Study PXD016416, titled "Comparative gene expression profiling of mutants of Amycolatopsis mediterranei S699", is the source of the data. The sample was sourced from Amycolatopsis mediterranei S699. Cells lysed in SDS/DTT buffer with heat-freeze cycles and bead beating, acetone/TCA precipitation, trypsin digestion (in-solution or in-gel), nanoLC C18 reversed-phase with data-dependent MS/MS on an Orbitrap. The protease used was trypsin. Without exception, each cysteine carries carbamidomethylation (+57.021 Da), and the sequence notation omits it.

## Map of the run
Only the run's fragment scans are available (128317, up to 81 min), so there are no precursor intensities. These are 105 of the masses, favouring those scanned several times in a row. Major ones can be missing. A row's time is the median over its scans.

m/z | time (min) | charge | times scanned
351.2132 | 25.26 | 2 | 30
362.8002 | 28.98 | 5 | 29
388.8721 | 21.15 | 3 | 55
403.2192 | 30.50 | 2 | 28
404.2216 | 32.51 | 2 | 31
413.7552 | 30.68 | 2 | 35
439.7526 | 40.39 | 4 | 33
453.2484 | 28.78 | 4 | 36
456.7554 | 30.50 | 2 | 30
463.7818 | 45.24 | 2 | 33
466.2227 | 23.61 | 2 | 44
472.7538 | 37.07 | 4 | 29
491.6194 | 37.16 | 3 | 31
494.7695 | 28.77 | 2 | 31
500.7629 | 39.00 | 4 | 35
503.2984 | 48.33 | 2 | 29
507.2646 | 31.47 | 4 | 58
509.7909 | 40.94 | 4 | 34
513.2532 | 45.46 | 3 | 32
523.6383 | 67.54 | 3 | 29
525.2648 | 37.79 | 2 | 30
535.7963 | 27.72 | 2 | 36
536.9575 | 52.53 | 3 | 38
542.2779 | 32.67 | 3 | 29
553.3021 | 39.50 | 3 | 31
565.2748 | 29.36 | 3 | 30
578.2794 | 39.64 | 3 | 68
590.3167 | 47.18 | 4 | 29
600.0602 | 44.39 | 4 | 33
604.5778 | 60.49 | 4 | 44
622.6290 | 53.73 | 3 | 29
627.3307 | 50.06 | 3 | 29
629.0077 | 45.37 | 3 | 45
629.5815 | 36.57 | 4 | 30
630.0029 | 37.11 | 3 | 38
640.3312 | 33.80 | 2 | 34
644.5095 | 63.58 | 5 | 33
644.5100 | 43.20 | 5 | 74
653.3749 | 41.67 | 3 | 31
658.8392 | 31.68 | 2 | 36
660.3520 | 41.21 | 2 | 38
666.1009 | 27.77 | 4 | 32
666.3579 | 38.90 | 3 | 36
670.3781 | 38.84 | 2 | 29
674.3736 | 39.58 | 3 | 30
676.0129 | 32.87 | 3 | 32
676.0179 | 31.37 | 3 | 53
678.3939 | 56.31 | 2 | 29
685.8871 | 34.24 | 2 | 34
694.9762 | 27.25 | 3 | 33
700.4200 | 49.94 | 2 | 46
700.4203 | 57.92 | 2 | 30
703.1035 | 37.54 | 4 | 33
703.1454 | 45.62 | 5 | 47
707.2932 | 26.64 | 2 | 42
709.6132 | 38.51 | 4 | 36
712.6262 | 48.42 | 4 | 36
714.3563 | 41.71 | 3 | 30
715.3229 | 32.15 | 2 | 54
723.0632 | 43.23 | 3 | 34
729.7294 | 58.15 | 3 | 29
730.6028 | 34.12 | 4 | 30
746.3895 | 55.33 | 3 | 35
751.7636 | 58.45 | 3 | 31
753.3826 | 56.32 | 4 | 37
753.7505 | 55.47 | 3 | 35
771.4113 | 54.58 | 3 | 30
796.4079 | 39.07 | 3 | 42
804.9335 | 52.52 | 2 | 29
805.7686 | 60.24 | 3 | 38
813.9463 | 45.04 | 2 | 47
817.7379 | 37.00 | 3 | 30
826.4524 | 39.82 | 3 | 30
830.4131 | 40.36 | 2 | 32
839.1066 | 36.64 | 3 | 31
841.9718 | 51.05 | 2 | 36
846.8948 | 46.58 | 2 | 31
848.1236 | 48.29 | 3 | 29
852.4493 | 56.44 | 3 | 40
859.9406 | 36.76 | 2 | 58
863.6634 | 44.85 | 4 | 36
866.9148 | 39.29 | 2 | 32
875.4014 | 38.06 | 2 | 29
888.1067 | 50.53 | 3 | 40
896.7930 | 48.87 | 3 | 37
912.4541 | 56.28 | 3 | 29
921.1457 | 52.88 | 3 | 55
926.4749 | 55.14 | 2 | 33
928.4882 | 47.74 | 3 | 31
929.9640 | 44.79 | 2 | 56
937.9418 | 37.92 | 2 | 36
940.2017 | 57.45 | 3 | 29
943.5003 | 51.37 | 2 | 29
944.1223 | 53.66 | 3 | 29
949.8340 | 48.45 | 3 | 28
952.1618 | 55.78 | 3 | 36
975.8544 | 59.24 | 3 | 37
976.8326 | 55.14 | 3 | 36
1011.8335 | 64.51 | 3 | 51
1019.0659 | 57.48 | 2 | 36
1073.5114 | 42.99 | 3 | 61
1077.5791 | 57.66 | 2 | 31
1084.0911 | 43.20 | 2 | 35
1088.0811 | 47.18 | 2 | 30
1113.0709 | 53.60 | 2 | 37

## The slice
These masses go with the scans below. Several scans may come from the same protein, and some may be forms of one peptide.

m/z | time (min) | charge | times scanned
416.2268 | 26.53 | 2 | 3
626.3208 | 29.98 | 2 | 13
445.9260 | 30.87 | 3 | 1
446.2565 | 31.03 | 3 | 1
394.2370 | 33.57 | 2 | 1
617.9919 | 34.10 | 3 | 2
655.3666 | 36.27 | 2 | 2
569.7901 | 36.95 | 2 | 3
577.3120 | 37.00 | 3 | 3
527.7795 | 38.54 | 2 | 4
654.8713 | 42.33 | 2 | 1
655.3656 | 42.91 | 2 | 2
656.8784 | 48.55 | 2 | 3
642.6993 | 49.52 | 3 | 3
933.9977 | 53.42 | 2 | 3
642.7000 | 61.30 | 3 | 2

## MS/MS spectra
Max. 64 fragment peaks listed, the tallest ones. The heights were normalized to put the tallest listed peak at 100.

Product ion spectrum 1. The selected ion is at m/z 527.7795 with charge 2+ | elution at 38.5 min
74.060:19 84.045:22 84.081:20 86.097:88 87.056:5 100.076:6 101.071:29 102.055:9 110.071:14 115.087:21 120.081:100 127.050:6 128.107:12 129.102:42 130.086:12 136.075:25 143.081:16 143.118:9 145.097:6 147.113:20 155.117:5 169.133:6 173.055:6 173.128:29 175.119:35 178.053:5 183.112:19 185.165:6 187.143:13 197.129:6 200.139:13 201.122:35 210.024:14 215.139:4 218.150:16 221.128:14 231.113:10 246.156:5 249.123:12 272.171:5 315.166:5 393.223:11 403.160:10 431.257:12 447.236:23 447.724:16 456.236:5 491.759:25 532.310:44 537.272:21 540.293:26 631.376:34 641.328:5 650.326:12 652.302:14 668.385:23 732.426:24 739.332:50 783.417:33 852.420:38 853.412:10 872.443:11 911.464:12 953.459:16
Peak annotations: no assignments
Possible peptides: no reliable match

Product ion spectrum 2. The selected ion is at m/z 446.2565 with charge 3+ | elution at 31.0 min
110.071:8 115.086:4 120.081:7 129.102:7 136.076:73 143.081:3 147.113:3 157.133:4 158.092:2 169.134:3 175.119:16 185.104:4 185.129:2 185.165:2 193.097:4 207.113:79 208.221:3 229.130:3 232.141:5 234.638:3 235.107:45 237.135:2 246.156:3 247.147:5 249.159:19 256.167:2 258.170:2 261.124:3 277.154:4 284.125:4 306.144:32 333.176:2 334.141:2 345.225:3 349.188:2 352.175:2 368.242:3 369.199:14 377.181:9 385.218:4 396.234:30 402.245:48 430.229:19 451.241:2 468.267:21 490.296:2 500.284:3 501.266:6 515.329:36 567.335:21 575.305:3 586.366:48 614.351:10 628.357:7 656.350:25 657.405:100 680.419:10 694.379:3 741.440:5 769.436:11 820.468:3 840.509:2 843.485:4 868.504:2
Peak annotations: {"175.119": "y1 +R", "232.141": "y2 +G", "369.199": "y3 +H", "185.104": "y3^2+", "468.267": "y4 +V", "234.638": "y4^2+", "567.335": "y5 +V", "680.419": "y6 +L", "843.485": "y7 +Y", "396.234": "b4", "247.147": "b5^2+ +P", "656.350": "b6 +Y", "769.436": "b7 +L", "385.218": "b7^2+", "868.504": "b8 +V", "158.092": "y1-NH3", "352.175": "y3-NH3", "451.241": "y4-NH3", "368.242": "a4", "628.357": "a6", "741.440": "a7", "840.509": "a8", "110.071": "imm H", "136.076": "imm Y"}
Possible peptides:
- RAPAPYLVVHGR picked at isotope +1 [0.90]
Source protein: Precorrin-8X methylmutase (RAM_36235, A0A9R0UCF4)

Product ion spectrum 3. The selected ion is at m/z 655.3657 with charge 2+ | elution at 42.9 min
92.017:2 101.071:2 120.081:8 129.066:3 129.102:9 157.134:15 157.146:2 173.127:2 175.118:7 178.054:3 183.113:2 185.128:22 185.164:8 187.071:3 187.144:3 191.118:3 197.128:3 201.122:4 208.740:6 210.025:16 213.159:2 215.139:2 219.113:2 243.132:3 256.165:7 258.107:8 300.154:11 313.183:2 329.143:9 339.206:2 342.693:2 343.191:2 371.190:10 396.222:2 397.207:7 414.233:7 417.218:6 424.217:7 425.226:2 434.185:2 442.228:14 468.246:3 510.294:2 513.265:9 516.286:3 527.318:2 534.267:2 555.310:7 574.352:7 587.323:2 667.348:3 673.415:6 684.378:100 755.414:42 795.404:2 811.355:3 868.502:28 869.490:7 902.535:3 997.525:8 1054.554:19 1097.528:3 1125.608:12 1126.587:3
Peak annotations: {"175.118": "y1 +R", "417.218": "y4 +AGN", "516.286": "y5 +V", "587.323": "y6 +A", "684.378": "y7 +P", "342.693": "y7^2+", "755.414": "y8 +A", "868.502": "y9 +L", "997.525": "y10 +E", "1054.554": "y11 +G", "1125.608": "y12 +A", "185.128": "b2 +LA", "256.165": "b3 +A", "313.183": "b4 +G", "442.228": "b5 +E", "555.310": "b6 +L", "667.348": "y7-NH3", "424.217": "b5-H2O", "157.134": "a2", "414.233": "a5", "527.318": "a6", "101.071": "int(AG-CO)", "129.066": "int(AG)", "187.071": "int(GE)", "215.139": "int(EL-CO)", "243.132": "int(EL)", "258.107": "int(AGE)", "300.154": "int(GEL)", "329.143": "int(AAGE)", "371.190": "int(AGEL)", "396.222": "int(PAVAG)"}
Possible peptides:
- LAAGELAPAVAGNR [0.99]
Source protein: Glutamine amidotransferase class-I/GMP synthase (RAM_06210, A0A9R0U6M3)

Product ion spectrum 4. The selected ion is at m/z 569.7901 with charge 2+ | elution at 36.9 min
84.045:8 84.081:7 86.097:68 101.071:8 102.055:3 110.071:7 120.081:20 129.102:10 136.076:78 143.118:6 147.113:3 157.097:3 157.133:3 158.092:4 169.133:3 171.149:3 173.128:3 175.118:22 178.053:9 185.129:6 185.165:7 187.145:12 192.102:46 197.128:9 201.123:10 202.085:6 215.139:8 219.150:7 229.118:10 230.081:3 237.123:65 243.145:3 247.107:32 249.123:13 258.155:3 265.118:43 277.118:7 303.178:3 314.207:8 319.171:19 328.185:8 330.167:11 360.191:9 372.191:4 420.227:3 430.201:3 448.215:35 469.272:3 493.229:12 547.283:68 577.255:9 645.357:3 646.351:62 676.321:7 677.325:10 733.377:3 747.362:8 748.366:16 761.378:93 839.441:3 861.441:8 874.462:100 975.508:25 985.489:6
Peak annotations: {"175.118": "y1 +R", "319.171": "y3 +SG", "448.215": "y4 +E", "547.283": "y5 +V", "646.351": "y6 +V", "761.378": "y7 +D", "874.462": "y8 +L", "975.508": "y9 +T", "265.118": "b2 +YT", "493.229": "b4 +LD", "158.092": "y1-NH3", "430.201": "y4-H2O", "372.191": "y7-H2O^2+", "247.107": "b2-H2O", "360.191": "b3-H2O", "237.123": "a2", "187.145": "int(TL-CO)", "197.128": "int(TL-H2O)", "201.123": "int(LD-CO)", "215.139": "int(TL)", "229.118": "int(LD)", "328.185": "int(LDV)", "330.167": "int(TLD)", "84.045": "imm E-H2O", "86.097": "imm L/I", "102.055": "imm E", "136.076": "imm Y"}
Possible peptides:
- YTLDVVESGR [0.99]
Source protein: Precorrin-8X methylmutase (RAM_36235, A0A9R0UCF4)

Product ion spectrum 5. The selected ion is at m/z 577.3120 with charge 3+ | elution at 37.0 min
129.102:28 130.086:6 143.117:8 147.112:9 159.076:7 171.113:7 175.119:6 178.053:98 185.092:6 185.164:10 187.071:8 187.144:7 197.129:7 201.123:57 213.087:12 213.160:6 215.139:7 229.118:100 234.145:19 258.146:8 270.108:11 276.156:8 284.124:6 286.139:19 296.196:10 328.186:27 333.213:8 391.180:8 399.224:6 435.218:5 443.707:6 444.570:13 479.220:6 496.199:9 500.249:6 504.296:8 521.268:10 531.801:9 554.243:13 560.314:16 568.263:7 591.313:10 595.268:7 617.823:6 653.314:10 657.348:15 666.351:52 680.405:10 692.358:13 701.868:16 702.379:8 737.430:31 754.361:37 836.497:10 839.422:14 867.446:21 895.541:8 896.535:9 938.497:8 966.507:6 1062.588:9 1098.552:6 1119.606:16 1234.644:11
Peak annotations: {"147.112": "y1 +K", "234.145": "y2 +S", "333.213": "y3 +V", "680.405": "y6 +PHL", "737.430": "y7 +G", "836.497": "y8 +V", "1062.588": "y10 +PE", "531.801": "y10^2+", "1119.606": "y11 +G", "560.314": "y11^2+", "1234.644": "y12 +D", "617.823": "y12^2+", "666.351": "y13^2+ +P", "701.868": "y14^2+ +A", "229.118": "b2 +VE", "328.186": "b3 +V", "399.224": "b4 +A", "129.102": "y1-H2O", "130.086": "y1-NH3", "215.139": "y4-NH3^2+", "657.348": "y13-H2O^2+", "201.123": "a2", "143.117": "int(VA-CO)", "171.113": "int(VA)", "185.092": "int(PD-CO)", "185.164": "int(LV-CO)", "213.087": "int(PD)", "213.160": "int(LV)", "270.108": "int(PDG)", "284.124": "int(APD)", "496.199": "int(PDGPE)", "595.268": "int(PDGPEV)"}
Possible peptides:
- VEVAPDGPEVGPHLVSK [0.99]
Source protein: Glutamine amidotransferase class-I/GMP synthase (RAM_06210, A0A9R0U6M3)
Probable second peptide in the scan: ADVLTVYDEK, 2+, precursor 576.79. Ions: b2 187.071, y2 276.156, b3 286.139, y3 391.180, y4 554.243, y5 653.314, y6 754.361, y7 867.446, y8 966.507

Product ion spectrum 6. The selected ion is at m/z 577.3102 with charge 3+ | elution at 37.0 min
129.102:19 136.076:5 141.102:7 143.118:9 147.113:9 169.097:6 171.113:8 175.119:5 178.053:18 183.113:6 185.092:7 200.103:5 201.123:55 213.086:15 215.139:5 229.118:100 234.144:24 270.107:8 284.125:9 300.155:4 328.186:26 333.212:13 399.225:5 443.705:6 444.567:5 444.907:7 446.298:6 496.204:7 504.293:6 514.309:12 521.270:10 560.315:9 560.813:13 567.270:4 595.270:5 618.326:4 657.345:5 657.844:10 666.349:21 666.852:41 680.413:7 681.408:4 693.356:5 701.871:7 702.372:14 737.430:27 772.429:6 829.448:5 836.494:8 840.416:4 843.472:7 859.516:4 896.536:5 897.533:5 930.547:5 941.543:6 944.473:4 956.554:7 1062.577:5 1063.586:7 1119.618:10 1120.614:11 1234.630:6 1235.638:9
Same precursor as scan 5 and at about the same time. The peaks in common include that scan's y7, y8, y10, y11, y11^2+, y12, y13^2+ and y14^2+.
Peak annotations: {"147.113": "y1 +K", "234.144": "y2 +S", "333.212": "y3 +V", "446.298": "y4 +L", "680.413": "y6 +PH", "737.430": "y7 +G", "836.494": "y8 +V", "1062.577": "y10 +PE", "1119.618": "y11 +G", "560.315": "y11^2+", "1234.630": "y12 +D", "666.349": "y13^2+ +P", "701.871": "y14^2+ +A", "229.118": "b2 +VE", "328.186": "b3 +V", "399.225": "b4 +A", "129.102": "y1-H2O", "215.139": "y4-NH3^2+", "657.345": "y13-H2O^2+", "657.844": "y13-NH3^2+", "693.356": "y14-NH3^2+", "201.123": "a2", "141.102": "int(AP-CO)", "143.118": "int(VA-CO)", "169.097": "int(AP)", "171.113": "int(VA)", "185.092": "int(PD-CO)", "213.086": "int(PD)", "270.107": "int(PDG)", "284.125": "int(APD)", "300.155": "int(EVA)", "496.204": "int(PDGPE)", "595.270": "int(PDGPEV)", "1120.614": "y11 isotope", "1235.638": "y12 isotope"}
Possible peptides:
- VEVAPDGPEVGPHLVSK [0.99]
Source protein: Glutamine amidotransferase class-I/GMP synthase (RAM_06210, A0A9R0U6M3)

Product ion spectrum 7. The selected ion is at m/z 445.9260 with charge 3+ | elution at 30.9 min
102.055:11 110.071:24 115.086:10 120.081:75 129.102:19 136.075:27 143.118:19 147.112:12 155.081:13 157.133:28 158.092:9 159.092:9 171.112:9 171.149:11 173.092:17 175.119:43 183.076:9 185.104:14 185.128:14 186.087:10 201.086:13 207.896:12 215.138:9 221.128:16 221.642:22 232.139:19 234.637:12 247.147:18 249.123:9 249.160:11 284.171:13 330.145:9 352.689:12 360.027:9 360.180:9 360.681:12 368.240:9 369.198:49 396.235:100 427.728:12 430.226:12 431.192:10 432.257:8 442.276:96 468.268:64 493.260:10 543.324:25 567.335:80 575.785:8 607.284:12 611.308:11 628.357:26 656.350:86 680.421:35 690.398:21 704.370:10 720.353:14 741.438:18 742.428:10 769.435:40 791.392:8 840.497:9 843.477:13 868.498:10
Peak annotations: {"175.119": "y1 +R", "232.139": "y2 +G", "369.198": "y3 +H", "185.104": "y3^2+", "468.268": "y4 +V", "234.637": "y4^2+", "567.335": "y5 +V", "284.171": "y5^2+", "680.421": "y6 +L", "843.477": "y7 +Y", "396.235": "b4", "247.147": "b5^2+ +P", "656.350": "b6 +Y", "769.435": "b7 +L", "868.498": "b8 +V", "158.092": "y1-NH3", "368.240": "a4", "628.357": "a6", "741.438": "a7", "110.071": "imm H", "136.075": "imm Y"}
Possible peptides:
- RAPAPYLVVHGR [0.99]
Source protein: Precorrin-8X methylmutase (RAM_36235, A0A9R0UCF4)

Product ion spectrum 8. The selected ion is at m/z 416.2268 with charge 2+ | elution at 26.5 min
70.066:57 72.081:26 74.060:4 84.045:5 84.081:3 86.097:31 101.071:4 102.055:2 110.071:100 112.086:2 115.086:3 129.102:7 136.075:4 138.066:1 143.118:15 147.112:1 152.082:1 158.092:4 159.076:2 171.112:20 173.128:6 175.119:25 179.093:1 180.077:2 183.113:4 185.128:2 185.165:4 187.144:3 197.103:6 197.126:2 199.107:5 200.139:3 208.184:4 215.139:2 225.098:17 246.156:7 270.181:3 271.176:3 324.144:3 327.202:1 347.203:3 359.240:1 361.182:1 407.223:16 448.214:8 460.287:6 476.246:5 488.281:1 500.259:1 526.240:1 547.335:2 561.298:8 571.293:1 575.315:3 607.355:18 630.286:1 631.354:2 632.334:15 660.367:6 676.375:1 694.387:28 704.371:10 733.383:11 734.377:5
Peak annotations: {"175.119": "y1 +R", "460.287": "y4 +ATI", "607.355": "y5 +F", "694.387": "y6 +S", "225.098": "b2 +HS", "158.092": "y1-NH3", "271.176": "y2-NH3", "676.375": "y6-H2O", "526.240": "b5-H2O", "197.103": "a2", "407.223": "parent-H2O^2+", "187.144": "int(TI-CO)", "197.126": "int(TI-H2O)", "215.139": "int(TI)", "74.060": "imm T", "86.097": "imm L/I", "110.071": "imm H", "112.086": "imm R-NH3"}
Possible peptides:
- HSFATIR [0.98]
Source protein: Precorrin-8X methylmutase (RAM_36235, A0A9R0UCF4)

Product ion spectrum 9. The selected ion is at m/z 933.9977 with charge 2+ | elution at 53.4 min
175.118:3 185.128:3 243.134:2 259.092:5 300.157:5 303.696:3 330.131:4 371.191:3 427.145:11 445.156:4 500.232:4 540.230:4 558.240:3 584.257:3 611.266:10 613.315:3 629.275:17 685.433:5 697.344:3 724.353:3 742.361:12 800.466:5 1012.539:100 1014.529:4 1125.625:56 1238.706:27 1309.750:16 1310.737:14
Peak annotations: {"175.118": "y1 +R", "685.433": "y7", "800.466": "y8 +D", "1012.539": "y10 +PD", "1125.625": "y11 +L", "1238.706": "y12 +I", "1309.750": "y13 +A", "259.092": "b2 +EE", "330.131": "b3 +A", "445.156": "b4 +D", "558.240": "b5 +L", "629.275": "b6 +A", "742.361": "b7 +I", "427.145": "b4-H2O", "540.230": "b5-H2O", "611.266": "b6-H2O", "724.353": "b7-H2O", "185.128": "int(LA)", "300.157": "int(ADL)", "371.191": "int(ADLA)"}
Possible peptides:
- EEADLAILPDDVAGLAVR [0.99]
Source protein: Precorrin-8X methylmutase (RAM_36235, A0A9R0UCF4)

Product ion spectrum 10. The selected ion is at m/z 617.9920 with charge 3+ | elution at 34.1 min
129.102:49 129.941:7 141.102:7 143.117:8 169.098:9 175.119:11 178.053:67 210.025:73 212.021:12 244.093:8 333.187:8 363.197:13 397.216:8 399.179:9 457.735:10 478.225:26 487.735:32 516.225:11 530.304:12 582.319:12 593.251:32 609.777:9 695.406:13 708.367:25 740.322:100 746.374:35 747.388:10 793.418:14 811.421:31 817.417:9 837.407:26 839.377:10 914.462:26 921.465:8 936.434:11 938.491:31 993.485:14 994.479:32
Peak annotations: {"175.119": "y1 +R", "530.304": "y5", "746.374": "y7 +ES", "817.417": "y8 +A", "914.462": "y9 +P", "457.735": "y9^2+", "582.319": "b5", "695.406": "b6 +I", "938.491": "b8 +QD", "921.465": "b8-NH3"}
Possible peptides:
- KPIDQIQDPAESGGLQR [0.90]
Source protein: Amino acid permease (RAM_34230, A0A9R0P313)
Probable second peptide in the scan: FNHEFLDSAR, 2+, precursor 618.29. Ions: y3 333.187, b3 399.179, y6 708.367, y7 837.407

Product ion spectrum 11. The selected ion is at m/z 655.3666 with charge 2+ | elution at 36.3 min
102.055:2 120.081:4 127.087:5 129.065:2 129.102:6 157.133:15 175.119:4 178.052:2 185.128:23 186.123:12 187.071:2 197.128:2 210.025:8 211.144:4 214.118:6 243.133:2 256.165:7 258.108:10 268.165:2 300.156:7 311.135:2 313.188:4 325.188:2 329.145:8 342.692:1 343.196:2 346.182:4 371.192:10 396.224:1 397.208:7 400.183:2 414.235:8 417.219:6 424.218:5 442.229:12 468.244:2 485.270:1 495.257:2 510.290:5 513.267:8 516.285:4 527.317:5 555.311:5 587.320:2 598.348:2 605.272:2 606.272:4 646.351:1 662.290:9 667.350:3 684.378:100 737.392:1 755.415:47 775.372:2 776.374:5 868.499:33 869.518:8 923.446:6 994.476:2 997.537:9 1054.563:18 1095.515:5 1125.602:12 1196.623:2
Same precursor as scan 3, but 7 min earlier. Recurring here: scan 3's y6, y7, y7^2+, y8, y9, y10, y11 and y12.
Peak annotations: {"175.119": "y1 +R", "346.182": "y3 +GN", "417.219": "y4 +A", "516.285": "y5 +V", "587.320": "y6 +A", "684.378": "y7 +P", "342.692": "y7^2+", "755.415": "y8 +A", "868.499": "y9 +L", "997.537": "y10 +E", "1054.563": "y11 +G", "1125.602": "y12 +A", "185.128": "b2 +LA", "256.165": "b3 +A", "313.188": "b4 +G", "442.229": "b5 +E", "555.311": "b6 +L", "667.350": "y7-NH3", "424.218": "b5-H2O", "157.133": "a2", "414.235": "a5", "527.317": "a6", "129.065": "int(AG)", "187.071": "int(GE)", "243.133": "int(EL)", "258.108": "int(AGE)", "268.165": "int(PAV)", "300.156": "int(GEL)", "329.145": "int(AAGE)", "371.192": "int(AGEL)", "396.224": "int(PAVAG)", "102.055": "imm E"}
Possible peptides:
- LAAGELAPAVAGNR [0.99]
Source protein: Glutamine amidotransferase class-I/GMP synthase (RAM_06210, A0A9R0U6M3)

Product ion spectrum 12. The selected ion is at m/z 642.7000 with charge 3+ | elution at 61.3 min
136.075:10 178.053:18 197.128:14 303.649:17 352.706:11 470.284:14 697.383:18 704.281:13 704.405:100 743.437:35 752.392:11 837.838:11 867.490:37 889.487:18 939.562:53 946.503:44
Peak annotations: {"704.405": "y6", "352.706": "y6^2+", "889.487": "y8 +NA", "946.503": "y9 +G", "697.383": "b7", "867.490": "b9 +VA"}
Possible peptides:
- DKLPGSVVAIGNAPTALFR [0.90]
Source protein: Precorrin-8X methylmutase (RAM_36235, A0A9R0UCF4)

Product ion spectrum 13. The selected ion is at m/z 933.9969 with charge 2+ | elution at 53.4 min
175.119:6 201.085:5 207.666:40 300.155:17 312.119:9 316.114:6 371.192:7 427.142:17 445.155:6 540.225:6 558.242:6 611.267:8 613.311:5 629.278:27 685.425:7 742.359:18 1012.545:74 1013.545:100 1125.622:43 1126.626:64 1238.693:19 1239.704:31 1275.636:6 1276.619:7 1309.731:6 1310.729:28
Same precursor as scan 9 and at about the same time. Shared peaks include that scan's b6, b7, y1, y7, y10, y11, y12 and y13.
Peak annotations: {"175.119": "y1 +R", "685.425": "y7", "1012.545": "y10 +PDD", "1125.622": "y11 +L", "1238.693": "y12 +I", "1309.731": "y13 +A", "445.155": "b4", "558.242": "b5 +L", "629.278": "b6 +A", "742.359": "b7 +I", "312.119": "b3-H2O", "427.142": "b4-H2O", "540.225": "b5-H2O", "611.267": "b6-H2O", "201.085": "int(EA)", "300.155": "int(ADL)", "316.114": "int(EAD)", "371.192": "int(ADLA)"}
Possible peptides:
- EEADLAILPDDVAGLAVR [0.90]
Source protein: Precorrin-8X methylmutase (RAM_36235, A0A9R0UCF4)

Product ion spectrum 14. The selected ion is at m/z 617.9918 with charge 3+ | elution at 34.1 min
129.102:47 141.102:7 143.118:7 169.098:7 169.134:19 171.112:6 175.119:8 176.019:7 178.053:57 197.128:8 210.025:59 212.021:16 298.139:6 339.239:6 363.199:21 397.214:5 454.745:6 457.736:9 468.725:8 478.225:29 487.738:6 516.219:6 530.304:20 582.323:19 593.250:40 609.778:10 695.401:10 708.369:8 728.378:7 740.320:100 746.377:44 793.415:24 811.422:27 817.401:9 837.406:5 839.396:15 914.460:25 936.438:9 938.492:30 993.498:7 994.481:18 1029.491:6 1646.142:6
The same precursor as scan 10 and at about the same time. Recurring here: that scan's b5, b6, b8, y1, y5, y7, y9 and y9^2+.
Peak annotations: {"175.119": "y1 +R", "530.304": "y5", "746.377": "y7 +ES", "914.460": "y9 +PA", "457.736": "y9^2+", "1029.491": "y10 +D", "339.239": "b3 +KPI", "582.323": "b5 +DQ", "695.401": "b6 +I", "938.492": "b8 +QD", "298.139": "int(PAE)"}
Possible peptides:
- KPIDQIQDPAESGGLQR [0.99]
Source protein: Amino acid permease (RAM_34230, A0A9R0P313)

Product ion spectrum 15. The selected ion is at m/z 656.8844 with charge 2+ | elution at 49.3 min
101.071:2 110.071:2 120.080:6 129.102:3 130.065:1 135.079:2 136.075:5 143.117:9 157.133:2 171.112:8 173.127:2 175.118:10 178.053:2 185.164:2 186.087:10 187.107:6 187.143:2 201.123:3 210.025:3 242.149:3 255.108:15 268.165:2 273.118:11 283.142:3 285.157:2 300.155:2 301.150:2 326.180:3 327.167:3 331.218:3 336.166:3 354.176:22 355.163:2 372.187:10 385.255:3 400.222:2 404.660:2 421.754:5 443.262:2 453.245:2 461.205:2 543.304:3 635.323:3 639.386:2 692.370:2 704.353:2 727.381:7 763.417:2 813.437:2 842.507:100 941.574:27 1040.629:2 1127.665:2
Peak annotations: {"175.118": "y1 +R", "842.507": "y8", "421.754": "y8^2+", "941.574": "y9 +V", "1127.665": "y11 +SV", "186.087": "b2 +AN", "273.118": "b3 +S", "372.187": "b4 +V", "255.108": "b3-H2O", "354.176": "b4-H2O", "355.163": "b4-NH3", "453.245": "b5-H2O", "143.117": "int(VA-CO)", "171.112": "int(VA)", "173.127": "int(VT-CO)", "187.107": "int(SV)", "201.123": "int(VT)", "301.150": "int(NSV)"}
Possible peptides:
- ANSVVPSVTVAIR [0.90]
Source protein: NUDIX hydrolase (RAM_01920, A0A9R0U5T9)

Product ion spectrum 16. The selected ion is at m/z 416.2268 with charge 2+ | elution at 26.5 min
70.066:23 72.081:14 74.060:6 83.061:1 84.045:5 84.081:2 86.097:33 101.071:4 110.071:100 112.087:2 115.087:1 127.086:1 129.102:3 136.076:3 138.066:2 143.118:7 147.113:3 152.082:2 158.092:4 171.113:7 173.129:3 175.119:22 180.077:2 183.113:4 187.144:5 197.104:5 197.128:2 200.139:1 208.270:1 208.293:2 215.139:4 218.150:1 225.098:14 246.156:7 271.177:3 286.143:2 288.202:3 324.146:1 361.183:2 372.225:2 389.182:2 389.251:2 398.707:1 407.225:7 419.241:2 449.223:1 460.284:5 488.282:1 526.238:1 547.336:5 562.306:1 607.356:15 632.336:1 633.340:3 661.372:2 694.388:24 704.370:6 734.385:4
The same precursor as scan 8 and at about the same time. Recurring here: scan 8's b2, y1, y4, y5 and y6.
Peak annotations: {"175.119": "y1 +R", "288.202": "y2 +I", "389.251": "y3 +T", "460.284": "y4 +A", "607.356": "y5 +F", "694.388": "y6 +S", "225.098": "b2 +HS", "158.092": "y1-NH3", "271.177": "y2-NH3", "372.225": "y3-NH3", "526.238": "b5-H2O", "197.104": "a2", "407.225": "parent-H2O^2+", "187.144": "int(TI-CO)", "197.128": "int(TI-H2O)", "215.139": "int(TI)", "74.060": "imm T", "86.097": "imm L/I", "110.071": "imm H", "112.087": "imm R-NH3"}
Possible peptides:
- HSFATIR [0.99]
Source protein: Precorrin-8X methylmutase (RAM_36235, A0A9R0UCF4)

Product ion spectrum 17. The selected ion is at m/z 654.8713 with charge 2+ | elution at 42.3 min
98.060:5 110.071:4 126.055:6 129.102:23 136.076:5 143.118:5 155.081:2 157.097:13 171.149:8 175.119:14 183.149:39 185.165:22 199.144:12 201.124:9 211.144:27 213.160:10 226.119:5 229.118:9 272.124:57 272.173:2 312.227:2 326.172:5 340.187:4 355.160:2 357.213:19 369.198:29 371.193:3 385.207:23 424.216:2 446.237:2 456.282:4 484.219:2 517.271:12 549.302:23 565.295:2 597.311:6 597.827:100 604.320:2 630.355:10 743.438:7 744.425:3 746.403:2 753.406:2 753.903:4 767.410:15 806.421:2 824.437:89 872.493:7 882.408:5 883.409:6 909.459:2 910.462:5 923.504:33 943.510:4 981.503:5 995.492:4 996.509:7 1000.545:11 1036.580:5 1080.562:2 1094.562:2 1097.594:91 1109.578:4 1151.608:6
Peak annotations: {"175.119": "y1 +R", "272.173": "y2 +P", "446.237": "y4 +SS", "517.271": "y5 +A", "630.355": "y6 +L", "743.438": "y7 +L", "872.493": "y8 +E", "943.510": "y9 +A", "1000.545": "y10 +G", "1097.594": "y11 +P", "549.302": "y11^2+", "597.827": "y12^2+ +P", "211.144": "b2 +LP", "565.295": "b6", "1036.580": "b11", "1080.562": "y11-NH3", "183.149": "a2", "155.081": "int(PG)", "226.119": "int(PGA)", "272.124": "int(SSP)", "355.160": "int(PGAE)", "371.193": "int(GAEL)"}
Possible peptides:
- LPPGAELLASSPR picked at isotope +1 [0.99]
Source protein: Glutamine amidotransferase class-I/GMP synthase (RAM_06210, A0A9R0U6M3)

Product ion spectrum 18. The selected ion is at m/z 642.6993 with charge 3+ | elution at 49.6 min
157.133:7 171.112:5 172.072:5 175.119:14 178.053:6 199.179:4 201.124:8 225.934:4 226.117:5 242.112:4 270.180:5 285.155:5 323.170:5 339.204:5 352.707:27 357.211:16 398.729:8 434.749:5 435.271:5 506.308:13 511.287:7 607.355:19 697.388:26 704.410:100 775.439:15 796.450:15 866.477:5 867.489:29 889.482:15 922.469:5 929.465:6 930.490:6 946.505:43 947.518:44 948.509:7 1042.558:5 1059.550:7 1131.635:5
Same precursor as scan 12, but 12 min earlier. The peaks in common include that scan's b7, b9, y6, y6^2+, y8 and y9.
Peak annotations: {"175.119": "y1 +R", "435.271": "y3 +LF", "506.308": "y4 +A", "607.355": "y5 +T", "704.410": "y6 +P", "352.707": "y6^2+", "775.439": "y7 +A", "889.482": "y8 +N", "946.505": "y9 +G", "357.211": "b3 +DKL", "511.287": "b5 +PG", "697.388": "b7 +SV", "796.450": "b8 +V", "398.729": "b8^2+", "867.489": "b9 +A", "1042.558": "y10-NH3", "226.117": "b2-H2O", "339.204": "b3-H2O", "171.112": "int(VA)", "172.072": "int(GN)", "242.112": "int(PGS)", "270.180": "int(VVA)", "285.155": "int(IGN)"}
Possible peptides:
- DKLPGSVVAIGNAPTALFR [0.99]
Source protein: Precorrin-8X methylmutase (RAM_36235, A0A9R0UCF4)

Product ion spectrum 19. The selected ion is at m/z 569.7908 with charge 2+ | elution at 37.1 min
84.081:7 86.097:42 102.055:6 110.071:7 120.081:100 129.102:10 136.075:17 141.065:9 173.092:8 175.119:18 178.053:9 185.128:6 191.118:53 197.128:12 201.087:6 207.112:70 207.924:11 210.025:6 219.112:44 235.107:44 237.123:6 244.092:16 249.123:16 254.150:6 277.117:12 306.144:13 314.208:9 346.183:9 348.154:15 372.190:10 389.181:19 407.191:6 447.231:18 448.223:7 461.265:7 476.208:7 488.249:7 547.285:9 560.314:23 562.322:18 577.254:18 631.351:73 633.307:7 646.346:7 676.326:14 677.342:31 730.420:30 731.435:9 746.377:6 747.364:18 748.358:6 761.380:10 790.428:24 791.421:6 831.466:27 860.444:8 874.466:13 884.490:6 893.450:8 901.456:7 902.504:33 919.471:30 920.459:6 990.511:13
Same precursor as scan 4 and at about the same time. Recurring here: that scan's y1, y4, y5, y6, y7 and y8.
Peak annotations: {"175.119": "y1 +R", "448.223": "y4 +ESG", "547.285": "y5 +V", "646.346": "y6 +V", "761.380": "y7 +D", "874.466": "y8 +L", "372.190": "y7-H2O^2+", "237.123": "a2", "86.097": "imm L/I", "102.055": "imm E", "136.075": "imm Y"}
Possible peptides:
- YTLDVVESGR [0.90]
- FAELDTSNLK picked at isotope +1 [0.05]
Another sequence also explains some of the peaks.
Source protein: Precorrin-8X methylmutase (RAM_36235, A0A9R0UCF4)
Probable second peptide in the scan: SFATVAITGNR, 2+, precursor 568.81. Ions: b2 235.107, b3 306.144, y3 346.183, b4 407.191, y4 447.231, y5 560.314, y6 631.351, y7 730.420, y8 831.466, y9 902.504

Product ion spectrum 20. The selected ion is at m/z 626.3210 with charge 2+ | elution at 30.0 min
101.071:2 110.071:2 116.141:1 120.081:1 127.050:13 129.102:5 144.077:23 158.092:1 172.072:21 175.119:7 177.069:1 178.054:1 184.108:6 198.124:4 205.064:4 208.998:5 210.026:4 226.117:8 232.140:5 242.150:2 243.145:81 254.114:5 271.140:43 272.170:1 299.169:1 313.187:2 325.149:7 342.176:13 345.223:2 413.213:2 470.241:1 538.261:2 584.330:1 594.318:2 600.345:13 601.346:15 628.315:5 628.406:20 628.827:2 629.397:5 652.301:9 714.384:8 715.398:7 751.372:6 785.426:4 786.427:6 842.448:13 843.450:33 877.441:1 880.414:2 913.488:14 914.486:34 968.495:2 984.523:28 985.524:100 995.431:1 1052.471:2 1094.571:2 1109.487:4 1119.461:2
Peak annotations: no assignments
Possible peptides: no reliable match

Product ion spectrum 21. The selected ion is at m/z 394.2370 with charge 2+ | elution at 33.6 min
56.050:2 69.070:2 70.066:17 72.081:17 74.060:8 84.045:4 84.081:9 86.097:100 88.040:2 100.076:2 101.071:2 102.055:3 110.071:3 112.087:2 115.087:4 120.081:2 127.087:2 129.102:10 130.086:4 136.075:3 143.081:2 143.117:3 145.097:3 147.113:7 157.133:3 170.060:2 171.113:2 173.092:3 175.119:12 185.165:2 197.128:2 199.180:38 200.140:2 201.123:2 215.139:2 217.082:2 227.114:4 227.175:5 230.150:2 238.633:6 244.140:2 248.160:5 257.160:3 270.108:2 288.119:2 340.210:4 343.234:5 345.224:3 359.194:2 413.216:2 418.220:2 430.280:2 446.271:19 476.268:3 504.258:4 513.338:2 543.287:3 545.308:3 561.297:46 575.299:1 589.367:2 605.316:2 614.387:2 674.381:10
Peak annotations: {"175.119": "y1 +R", "345.224": "y3 +AV", "446.271": "y4 +T", "561.297": "y5 +D", "674.381": "y6 +I", "227.175": "b2 +II", "257.160": "y2-NH3", "543.287": "y5-H2O", "199.180": "a2", "143.117": "int(AV-CO)", "145.097": "int(TA-CO)", "171.113": "int(AV)", "173.092": "int(TA)", "217.082": "int(DT)", "270.108": "int(DTA-H2O)", "288.119": "int(DTA)", "72.081": "imm V", "74.060": "imm T", "86.097": "imm L/I", "88.040": "imm D", "112.087": "imm R-NH3"}
Possible peptides:
- IIDTAVR [0.99]
Source protein: NUDIX hydrolase (RAM_01920, A0A9R0U5T9)

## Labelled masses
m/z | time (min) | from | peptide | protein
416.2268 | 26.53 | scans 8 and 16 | HSFATIR | Precorrin-8X methylmutase (A0A9R0UCF4)
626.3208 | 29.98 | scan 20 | unknown | -
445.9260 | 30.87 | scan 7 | RAPAPYLVVHGR | Precorrin-8X methylmutase (A0A9R0UCF4)
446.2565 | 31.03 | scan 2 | RAPAPYLVVHGR picked at isotope +1 | Precorrin-8X methylmutase (A0A9R0UCF4)
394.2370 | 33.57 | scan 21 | IIDTAVR | NUDIX hydrolase (A0A9R0U5T9)
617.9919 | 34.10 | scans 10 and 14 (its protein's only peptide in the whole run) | KPIDQIQDPAESGGLQR | Amino acid permease (A0A9R0P313) (rests on one peptide)
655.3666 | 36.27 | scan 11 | LAAGELAPAVAGNR | Glutamine amidotransferase class-I/GMP synthase (A0A9R0U6M3)
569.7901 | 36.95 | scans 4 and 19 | YTLDVVESGR | Precorrin-8X methylmutase (A0A9R0UCF4)
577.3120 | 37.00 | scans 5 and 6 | VEVAPDGPEVGPHLVSK | Glutamine amidotransferase class-I/GMP synthase (A0A9R0U6M3)
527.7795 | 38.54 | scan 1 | unknown | -
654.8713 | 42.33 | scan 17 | LPPGAELLASSPR picked at isotope +1 | Glutamine amidotransferase class-I/GMP synthase (A0A9R0U6M3)
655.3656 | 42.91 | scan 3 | LAAGELAPAVAGNR | Glutamine amidotransferase class-I/GMP synthase (A0A9R0U6M3)
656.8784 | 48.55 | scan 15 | ANSVVPSVTVAIR | NUDIX hydrolase (A0A9R0U5T9)
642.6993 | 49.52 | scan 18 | DKLPGSVVAIGNAPTALFR | Precorrin-8X methylmutase (A0A9R0UCF4)
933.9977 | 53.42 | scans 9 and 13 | EEADLAILPDDVAGLAVR | Precorrin-8X methylmutase (A0A9R0UCF4)
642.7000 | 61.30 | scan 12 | DKLPGSVVAIGNAPTALFR | Precorrin-8X methylmutase (A0A9R0UCF4)

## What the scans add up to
- Scans 2, 4, 7, 8, 9, 12, 13, 16, 18 and 19: 5 peptides of Precorrin-8X methylmutase (RAM_36235, A0A9R0UCF4). These scans cover residues 14-38, 54-63, 124-142 and 177-188 of its 207 residues.
- Scans 3, 5, 6, 11 and 17: 3 peptides of Glutamine amidotransferase class-I/GMP synthase (RAM_06210, A0A9R0U6M3). These scans cover residues 101-117, 147-159 and 230-243 of its 248 residues.
- Scans 15 and 21: 2 peptides of NUDIX hydrolase (RAM_01920, A0A9R0U5T9). These scans cover residues 15-27 and 57-63 of its 158 residues.